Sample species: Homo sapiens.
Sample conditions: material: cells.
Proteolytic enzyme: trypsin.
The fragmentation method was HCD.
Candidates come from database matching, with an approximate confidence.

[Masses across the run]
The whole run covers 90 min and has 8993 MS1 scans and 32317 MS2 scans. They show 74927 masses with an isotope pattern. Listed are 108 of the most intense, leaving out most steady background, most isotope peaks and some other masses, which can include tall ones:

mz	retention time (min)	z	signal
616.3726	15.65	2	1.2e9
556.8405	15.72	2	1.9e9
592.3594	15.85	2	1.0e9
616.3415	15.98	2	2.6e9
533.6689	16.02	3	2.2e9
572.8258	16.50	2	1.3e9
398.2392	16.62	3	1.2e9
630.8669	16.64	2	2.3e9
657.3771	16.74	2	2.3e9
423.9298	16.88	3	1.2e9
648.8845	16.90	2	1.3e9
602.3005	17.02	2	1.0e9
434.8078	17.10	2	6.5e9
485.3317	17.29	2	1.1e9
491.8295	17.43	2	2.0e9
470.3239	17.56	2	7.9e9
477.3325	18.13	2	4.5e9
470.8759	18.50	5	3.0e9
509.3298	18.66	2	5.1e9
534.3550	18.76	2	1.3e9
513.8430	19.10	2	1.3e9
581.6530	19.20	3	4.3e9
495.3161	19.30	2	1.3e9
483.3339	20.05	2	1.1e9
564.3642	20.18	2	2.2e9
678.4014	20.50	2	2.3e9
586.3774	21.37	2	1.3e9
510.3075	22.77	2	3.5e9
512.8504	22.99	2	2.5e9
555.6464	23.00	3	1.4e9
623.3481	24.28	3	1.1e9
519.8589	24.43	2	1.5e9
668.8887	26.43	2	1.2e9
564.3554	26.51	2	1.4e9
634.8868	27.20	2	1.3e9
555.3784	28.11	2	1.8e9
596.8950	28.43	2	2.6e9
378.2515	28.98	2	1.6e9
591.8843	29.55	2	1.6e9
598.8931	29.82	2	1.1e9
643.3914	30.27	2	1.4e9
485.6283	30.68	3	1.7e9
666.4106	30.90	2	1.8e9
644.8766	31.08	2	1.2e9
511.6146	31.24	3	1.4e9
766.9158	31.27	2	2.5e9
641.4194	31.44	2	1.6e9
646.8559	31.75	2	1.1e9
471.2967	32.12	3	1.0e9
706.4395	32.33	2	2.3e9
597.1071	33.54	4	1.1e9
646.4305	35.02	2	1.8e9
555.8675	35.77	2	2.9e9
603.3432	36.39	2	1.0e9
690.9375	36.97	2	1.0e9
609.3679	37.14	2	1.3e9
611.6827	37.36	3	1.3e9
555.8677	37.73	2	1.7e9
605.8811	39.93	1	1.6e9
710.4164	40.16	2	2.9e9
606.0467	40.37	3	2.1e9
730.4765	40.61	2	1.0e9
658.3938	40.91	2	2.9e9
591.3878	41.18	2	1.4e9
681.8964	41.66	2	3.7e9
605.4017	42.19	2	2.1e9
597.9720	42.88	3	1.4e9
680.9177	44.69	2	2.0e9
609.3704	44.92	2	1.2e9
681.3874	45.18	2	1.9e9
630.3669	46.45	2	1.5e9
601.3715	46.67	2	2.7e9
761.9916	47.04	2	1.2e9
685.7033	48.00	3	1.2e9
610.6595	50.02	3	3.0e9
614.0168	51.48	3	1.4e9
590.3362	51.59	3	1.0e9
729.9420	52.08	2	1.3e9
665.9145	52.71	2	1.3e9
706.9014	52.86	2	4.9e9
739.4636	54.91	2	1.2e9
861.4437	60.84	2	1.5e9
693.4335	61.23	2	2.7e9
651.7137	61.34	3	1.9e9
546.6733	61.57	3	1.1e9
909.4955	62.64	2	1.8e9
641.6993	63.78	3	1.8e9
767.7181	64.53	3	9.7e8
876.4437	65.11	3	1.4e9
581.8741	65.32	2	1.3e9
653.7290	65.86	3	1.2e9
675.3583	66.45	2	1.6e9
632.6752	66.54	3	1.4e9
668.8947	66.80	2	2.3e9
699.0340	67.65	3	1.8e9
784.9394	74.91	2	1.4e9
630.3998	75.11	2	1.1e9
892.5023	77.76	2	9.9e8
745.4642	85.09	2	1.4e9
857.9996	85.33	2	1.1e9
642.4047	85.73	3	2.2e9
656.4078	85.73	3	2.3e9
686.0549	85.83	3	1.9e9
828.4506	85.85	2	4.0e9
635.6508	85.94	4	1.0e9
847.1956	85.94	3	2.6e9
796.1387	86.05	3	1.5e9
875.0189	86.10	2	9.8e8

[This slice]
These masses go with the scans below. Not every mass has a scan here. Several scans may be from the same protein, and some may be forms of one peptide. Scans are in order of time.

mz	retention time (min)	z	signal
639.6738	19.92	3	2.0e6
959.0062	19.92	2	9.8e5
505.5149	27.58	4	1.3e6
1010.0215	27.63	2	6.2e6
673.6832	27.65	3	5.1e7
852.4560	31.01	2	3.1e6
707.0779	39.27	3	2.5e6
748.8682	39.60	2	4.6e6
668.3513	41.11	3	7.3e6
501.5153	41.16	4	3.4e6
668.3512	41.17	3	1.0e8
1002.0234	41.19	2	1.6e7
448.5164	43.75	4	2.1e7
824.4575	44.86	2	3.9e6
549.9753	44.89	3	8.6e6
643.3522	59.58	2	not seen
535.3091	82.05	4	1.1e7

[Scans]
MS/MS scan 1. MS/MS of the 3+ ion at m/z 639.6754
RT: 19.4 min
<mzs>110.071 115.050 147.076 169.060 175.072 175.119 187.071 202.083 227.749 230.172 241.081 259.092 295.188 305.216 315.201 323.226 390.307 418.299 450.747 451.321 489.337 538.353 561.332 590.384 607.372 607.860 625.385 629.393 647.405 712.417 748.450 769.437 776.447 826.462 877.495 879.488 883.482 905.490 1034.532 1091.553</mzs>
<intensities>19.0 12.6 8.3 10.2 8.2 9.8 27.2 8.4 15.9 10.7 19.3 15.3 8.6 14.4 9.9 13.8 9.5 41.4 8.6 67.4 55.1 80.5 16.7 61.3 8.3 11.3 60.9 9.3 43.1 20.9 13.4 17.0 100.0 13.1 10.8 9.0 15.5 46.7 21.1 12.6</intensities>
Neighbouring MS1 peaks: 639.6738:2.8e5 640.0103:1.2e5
Explained peaks: {"115.050": "int GG", "147.076": "int SS-CO", "169.060": "int GE-H2O", "175.072": "int SS", "187.071": "int GE", "202.083": "int GGS", "241.081": "int EE-H2O", "259.092": "int EE", "305.216": "whole tag", "390.307": "a1", "418.299": "b1", "451.321": "y1", "489.337": "b2", "538.353": "y2", "590.384": "b3", "607.372": "y3-H2O", "625.385": "y3", "629.393": "b4-H2O", "647.405": "b4", "712.417": "y4", "748.450": "a5", "769.437": "y5", "776.447": "b5", "826.462": "y6", "877.495": "a6", "883.482": "y7", "905.490": "b6", "1034.532": "b7", "1091.553": "b8"}
Peptide call: [TMTpro]-LATGEEEGGGSSSK[TMTpro] 0.99
Protein: Tyrosine-protein kinase ABL1 (ABL1, P00519)

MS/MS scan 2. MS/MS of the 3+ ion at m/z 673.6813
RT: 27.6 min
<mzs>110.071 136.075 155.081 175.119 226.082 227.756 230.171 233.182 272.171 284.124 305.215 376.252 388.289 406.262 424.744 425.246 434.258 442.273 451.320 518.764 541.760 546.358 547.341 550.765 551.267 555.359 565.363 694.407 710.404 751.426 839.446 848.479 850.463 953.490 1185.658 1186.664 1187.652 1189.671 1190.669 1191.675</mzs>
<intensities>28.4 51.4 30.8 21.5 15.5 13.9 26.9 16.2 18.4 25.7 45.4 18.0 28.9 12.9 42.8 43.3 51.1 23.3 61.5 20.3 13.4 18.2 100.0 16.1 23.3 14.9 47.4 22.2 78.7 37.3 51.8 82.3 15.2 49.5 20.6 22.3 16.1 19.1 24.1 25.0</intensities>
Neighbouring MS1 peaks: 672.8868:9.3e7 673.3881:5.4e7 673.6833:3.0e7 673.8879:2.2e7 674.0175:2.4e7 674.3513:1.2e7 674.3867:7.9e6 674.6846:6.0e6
Explained peaks: {"136.075": "Y immonium", "155.081": "int PG", "284.124": "int PGE", "305.215": "whole tag", "406.262": "a1", "424.744": "y5²⁺", "425.246": "y5²⁺ iso1", "434.258": "b1", "451.320": "y1", "547.341": "b2", "565.363": "y2", "694.407": "y3", "710.404": "b3", "751.426": "y4", "839.446": "b4", "848.479": "y5", "953.490": "b5"}
Peptide call: [TMTpro]-EIYENM[Oxidation]APGENK[TMTpro] 0.99
Protein: 26S proteasome non-ATPase regulatory subunit 2 (PSMD2, Q13200)

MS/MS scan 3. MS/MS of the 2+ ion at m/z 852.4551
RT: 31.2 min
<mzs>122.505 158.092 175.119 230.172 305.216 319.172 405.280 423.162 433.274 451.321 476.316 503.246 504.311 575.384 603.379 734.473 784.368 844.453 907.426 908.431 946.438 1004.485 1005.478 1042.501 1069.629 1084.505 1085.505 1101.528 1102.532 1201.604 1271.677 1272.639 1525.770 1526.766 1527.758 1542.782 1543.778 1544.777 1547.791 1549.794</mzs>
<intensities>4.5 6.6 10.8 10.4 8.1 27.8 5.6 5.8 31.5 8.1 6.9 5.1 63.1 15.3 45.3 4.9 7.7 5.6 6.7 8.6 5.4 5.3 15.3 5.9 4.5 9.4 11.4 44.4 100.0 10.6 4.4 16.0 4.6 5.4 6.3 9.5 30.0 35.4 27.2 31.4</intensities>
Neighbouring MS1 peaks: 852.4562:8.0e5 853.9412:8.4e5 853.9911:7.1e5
Explained peaks: {"158.092": "y1-NH3", "175.119": "y1", "305.216": "whole tag", "319.172": "y3", "405.280": "a1", "433.274": "b1", "476.316": "a2", "504.311": "b2", "575.384": "a3", "603.379": "b3", "907.426": "y9", "1004.485": "y10", "1084.505": "y11-NH3", "1085.505": "y11-NH3 iso1", "1101.528": "y11"}
Peptide call: [TMTpro]-QAVPPPAGFTDSGR 0.99
Protein: Tubulin polyglutamylase complex subunit 1 (TPGS1, Q6ZTW0)

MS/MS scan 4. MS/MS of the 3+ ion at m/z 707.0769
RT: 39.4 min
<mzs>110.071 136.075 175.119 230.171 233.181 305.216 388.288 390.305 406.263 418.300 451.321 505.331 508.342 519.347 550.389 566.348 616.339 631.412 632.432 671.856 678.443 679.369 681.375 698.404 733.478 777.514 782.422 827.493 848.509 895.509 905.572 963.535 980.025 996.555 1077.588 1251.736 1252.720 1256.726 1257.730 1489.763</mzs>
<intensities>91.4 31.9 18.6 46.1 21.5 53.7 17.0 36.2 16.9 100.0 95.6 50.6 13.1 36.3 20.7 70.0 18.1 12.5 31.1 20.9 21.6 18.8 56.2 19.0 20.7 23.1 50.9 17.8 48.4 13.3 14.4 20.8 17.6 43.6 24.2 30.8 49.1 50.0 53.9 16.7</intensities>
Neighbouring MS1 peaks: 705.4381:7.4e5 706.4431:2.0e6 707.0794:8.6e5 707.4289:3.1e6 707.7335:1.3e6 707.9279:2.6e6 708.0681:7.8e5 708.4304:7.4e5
Explained peaks: {"110.071": "H immonium", "136.075": "Y immonium", "305.216": "whole tag", "390.305": "a1", "418.300": "b1", "451.321": "y1", "505.331": "b2", "550.389": "y2", "671.856": "b9²⁺", "678.443": "y3", "777.514": "y4", "827.493": "b5", "905.572": "y5", "1077.588": "b7"}
Peptide call: [TMTpro]-LSPPQYSHQVQVK[TMTpro] 0.99
Protein: Forkhead box protein P4 (FOXP4, Q8IVH2)

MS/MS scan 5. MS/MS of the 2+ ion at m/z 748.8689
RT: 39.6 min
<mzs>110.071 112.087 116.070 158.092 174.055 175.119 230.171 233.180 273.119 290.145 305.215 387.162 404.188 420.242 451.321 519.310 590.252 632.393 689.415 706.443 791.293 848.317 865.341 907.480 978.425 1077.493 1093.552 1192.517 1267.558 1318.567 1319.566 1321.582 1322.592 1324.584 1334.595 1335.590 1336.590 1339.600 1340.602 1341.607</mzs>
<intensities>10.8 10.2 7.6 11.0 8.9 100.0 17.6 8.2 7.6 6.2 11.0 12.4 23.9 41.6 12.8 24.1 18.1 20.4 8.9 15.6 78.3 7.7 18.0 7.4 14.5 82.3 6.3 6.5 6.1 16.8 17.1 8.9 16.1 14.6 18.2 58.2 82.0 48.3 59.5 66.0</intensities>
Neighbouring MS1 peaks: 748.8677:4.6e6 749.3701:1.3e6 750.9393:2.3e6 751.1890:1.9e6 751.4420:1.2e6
Explained peaks: {"112.087": "R-NH3 immonium", "158.092": "y1-NH3", "175.119": "y1", "273.119": "y2-NH3", "290.145": "y2", "305.215": "whole tag", "387.162": "y3-NH3", "404.188": "y3", "420.242": "b1", "519.310": "b2", "590.252": "y5", "632.393": "b3", "689.415": "b4", "791.293": "y6-NH3", "848.317": "y7-NH3", "865.341": "y7", "907.480": "b5", "978.425": "y8", "1077.493": "y9", "1093.552": "b7"}
Peptide call: [TMTpro]-DVLGW[Dioxidation]GENDR 0.90
Protein: Serine/threonine-protein phosphatase PP1-gamma catalytic subunit (PPP1CC, P36873)

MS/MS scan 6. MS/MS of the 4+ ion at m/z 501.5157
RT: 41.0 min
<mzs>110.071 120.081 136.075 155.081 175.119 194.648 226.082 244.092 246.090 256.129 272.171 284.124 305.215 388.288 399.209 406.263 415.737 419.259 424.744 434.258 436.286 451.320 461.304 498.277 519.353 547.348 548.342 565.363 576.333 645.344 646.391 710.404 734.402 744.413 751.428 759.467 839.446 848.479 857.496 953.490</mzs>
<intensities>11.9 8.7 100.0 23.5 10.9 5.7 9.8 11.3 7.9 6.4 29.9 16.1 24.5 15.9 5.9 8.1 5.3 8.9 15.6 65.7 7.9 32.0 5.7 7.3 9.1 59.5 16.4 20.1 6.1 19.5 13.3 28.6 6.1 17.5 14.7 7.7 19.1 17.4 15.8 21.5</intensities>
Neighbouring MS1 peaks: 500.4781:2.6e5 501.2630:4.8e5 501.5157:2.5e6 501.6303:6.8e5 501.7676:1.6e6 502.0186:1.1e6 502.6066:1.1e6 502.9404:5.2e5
Compared with scan 2, this peptide measures about 15.99 Da lighter. Recurring here: that scan's b3, b4, b5, y1, y2, y4, y5 and y5²⁺.
Explained peaks: {"136.075": "Y immonium", "155.081": "int PG", "226.082": "int EN-H2O", "244.092": "int EN", "246.090": "int NM", "284.124": "int PGE", "305.215": "whole tag", "406.263": "a1", "415.737": "y5-H2O²⁺", "424.744": "y5²⁺", "434.258": "b1", "451.320": "y1", "548.342": "y2-NH3", "565.363": "y2", "710.404": "b3", "734.402": "y4-NH3", "751.428": "y4", "839.446": "b4", "848.479": "y5", "953.490": "b5"}
Peptide call: [TMTpro]-EIYENMAPGENK[TMTpro] 0.99
Protein: 26S proteasome non-ATPase regulatory subunit 2 (PSMD2, Q13200)

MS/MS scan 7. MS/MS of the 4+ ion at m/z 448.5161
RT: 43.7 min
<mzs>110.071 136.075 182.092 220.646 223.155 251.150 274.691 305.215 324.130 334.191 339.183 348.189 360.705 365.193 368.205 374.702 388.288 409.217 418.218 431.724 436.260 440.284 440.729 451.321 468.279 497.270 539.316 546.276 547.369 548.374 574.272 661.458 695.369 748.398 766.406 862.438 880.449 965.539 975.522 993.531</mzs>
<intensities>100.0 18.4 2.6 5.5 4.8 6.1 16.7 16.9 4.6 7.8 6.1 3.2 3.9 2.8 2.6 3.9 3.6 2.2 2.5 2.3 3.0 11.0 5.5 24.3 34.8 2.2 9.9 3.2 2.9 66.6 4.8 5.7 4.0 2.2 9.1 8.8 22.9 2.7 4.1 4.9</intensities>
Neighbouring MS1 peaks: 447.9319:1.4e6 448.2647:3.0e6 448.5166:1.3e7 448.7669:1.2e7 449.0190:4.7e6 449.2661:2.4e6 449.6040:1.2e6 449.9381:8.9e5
Explained peaks: {"110.071": "H immonium", "136.075": "Y immonium", "223.155": "int LH-CO", "251.150": "int LH", "274.691": "y2²⁺", "305.215": "whole tag", "365.193": "int NLH", "440.284": "a1", "451.321": "y1", "468.279": "b1", "539.316": "b2", "548.374": "y2", "661.458": "y3", "695.369": "b4", "748.398": "b5-H2O", "766.406": "b5", "862.438": "b6-H2O", "880.449": "b6", "965.539": "a7", "975.522": "b7-H2O", "993.531": "b7"}
Peptide call: [TMTpro]-YAS[Dehydrated]SANLHLPK[TMTpro] 0.45; [TMTpro]-YASS[Dehydrated]ANLHLPK[TMTpro] 0.45
Positional isomers that this scan does not fully resolve.
Protein: Alpha-1-antiproteinase (SERPINA1, P34955, Bos taurus), a common contaminant

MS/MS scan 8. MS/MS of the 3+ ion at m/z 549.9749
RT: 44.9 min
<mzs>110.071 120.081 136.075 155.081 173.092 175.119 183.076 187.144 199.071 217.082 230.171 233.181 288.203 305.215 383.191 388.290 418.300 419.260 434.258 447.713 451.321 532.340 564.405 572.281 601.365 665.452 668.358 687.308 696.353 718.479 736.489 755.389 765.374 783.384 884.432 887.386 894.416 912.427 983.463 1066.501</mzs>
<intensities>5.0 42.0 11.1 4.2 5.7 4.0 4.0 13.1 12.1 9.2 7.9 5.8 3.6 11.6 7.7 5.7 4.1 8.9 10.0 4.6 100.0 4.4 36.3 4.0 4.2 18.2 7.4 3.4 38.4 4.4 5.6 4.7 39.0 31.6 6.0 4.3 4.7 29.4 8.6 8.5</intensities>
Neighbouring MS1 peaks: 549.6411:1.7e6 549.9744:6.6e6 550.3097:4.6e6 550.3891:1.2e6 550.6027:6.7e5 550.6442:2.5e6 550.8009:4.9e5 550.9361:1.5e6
Explained peaks: {"120.081": "F immonium", "155.081": "int AT-H2O", "173.092": "int AT", "199.071": "int SE-H2O", "217.082": "int SE", "305.215": "whole tag", "434.258": "b1", "451.321": "y1", "564.405": "y2", "665.452": "y3", "668.358": "a3", "696.353": "b3", "718.479": "y4-H2O", "736.489": "y4", "755.389": "a4", "765.374": "b4-H2O", "783.384": "b4", "884.432": "a5", "894.416": "b5-H2O", "912.427": "b5", "983.463": "b6", "1066.501": "b7-H2O"}
Peptide call: [TMTpro]-EDFSEATLK[TMTpro] 0.99
Protein: Quinone oxidoreductase PIG3 (TP53I3, Q53FA7)

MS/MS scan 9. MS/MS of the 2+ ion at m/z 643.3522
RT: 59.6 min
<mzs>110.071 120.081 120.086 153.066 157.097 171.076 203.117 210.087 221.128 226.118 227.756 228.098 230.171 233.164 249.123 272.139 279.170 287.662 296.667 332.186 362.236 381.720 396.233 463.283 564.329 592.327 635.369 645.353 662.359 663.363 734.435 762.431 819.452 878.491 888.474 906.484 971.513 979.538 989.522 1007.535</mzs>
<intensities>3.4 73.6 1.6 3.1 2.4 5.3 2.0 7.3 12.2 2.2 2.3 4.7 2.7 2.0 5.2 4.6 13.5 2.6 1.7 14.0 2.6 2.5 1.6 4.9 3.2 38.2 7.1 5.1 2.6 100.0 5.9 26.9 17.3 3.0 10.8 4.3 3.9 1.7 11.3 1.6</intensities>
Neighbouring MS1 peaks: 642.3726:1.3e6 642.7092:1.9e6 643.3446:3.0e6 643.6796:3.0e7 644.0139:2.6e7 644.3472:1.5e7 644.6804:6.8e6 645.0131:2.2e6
Explained peaks: {"120.081": "F immonium", "157.097": "int VG", "221.128": "int TF-CO", "249.123": "int TF", "279.170": "y2", "362.236": "b1", "463.283": "b2", "564.329": "a3", "592.327": "b3", "635.369": "a4", "645.353": "b4-H2O", "663.363": "b4", "734.435": "a5", "762.431": "b5", "819.452": "b6", "878.491": "a7", "888.474": "b7-H2O", "906.484": "b7", "979.538": "a8", "989.522": "b8-H2O", "1007.535": "b8"}
Peptide call: [TMTpro]-GTEAVGSTFL 0.99
Protein: Alpha-1-antiproteinase (SERPINA1, P34955, Bos taurus), a common contaminant

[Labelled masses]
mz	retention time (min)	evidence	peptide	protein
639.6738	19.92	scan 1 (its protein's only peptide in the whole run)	[TMTpro]-LATGEEEGGGSSSK[TMTpro]	ABL1 (rests on one peptide)
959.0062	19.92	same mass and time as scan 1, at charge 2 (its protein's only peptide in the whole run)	[TMTpro]-LATGEEEGGGSSSK[TMTpro]	ABL1 (rests on one peptide)
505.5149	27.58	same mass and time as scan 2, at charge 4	[TMTpro]-EIYENM[Oxidation]APGENK[TMTpro]	PSMD2
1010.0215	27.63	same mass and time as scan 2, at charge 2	[TMTpro]-EIYENM[Oxidation]APGENK[TMTpro]	PSMD2
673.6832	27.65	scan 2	[TMTpro]-EIYENM[Oxidation]APGENK[TMTpro]	PSMD2
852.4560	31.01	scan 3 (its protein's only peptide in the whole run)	[TMTpro]-QAVPPPAGFTDSGR	TPGS1 (rests on one peptide)
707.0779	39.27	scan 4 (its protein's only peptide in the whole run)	[TMTpro]-LSPPQYSHQVQVK[TMTpro]	FOXP4 (rests on one peptide)
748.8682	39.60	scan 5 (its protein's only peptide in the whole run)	[TMTpro]-DVLGW[Dioxidation]GENDR	PPP1CC (rests on one peptide)
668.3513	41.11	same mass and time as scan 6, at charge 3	[TMTpro]-EIYENMAPGENK[TMTpro]	PSMD2
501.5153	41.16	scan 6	[TMTpro]-EIYENMAPGENK[TMTpro]	PSMD2
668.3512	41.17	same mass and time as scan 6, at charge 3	[TMTpro]-EIYENMAPGENK[TMTpro]	PSMD2
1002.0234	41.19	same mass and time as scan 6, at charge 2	[TMTpro]-EIYENMAPGENK[TMTpro]	PSMD2
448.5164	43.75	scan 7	[TMTpro]-YAS[Dehydrated]SANLHLPK[TMTpro] (site uncertain)	SERPINA1 of Bos taurus, a contaminant
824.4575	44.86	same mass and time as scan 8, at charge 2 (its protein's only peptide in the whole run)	[TMTpro]-EDFSEATLK[TMTpro]	TP53I3 (rests on one peptide)
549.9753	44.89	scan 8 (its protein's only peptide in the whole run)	[TMTpro]-EDFSEATLK[TMTpro]	TP53I3 (rests on one peptide)
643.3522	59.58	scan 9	[TMTpro]-GTEAVGSTFL	SERPINA1 of Bos taurus, a contaminant
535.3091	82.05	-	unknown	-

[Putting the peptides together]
- Scans 7 and 9: 2 peptides of Alpha-1-antiproteinase (SERPINA1, P34955, Bos taurus), a common contaminant. These scans cover residues 302-312 and 366-375 of its 416 residues.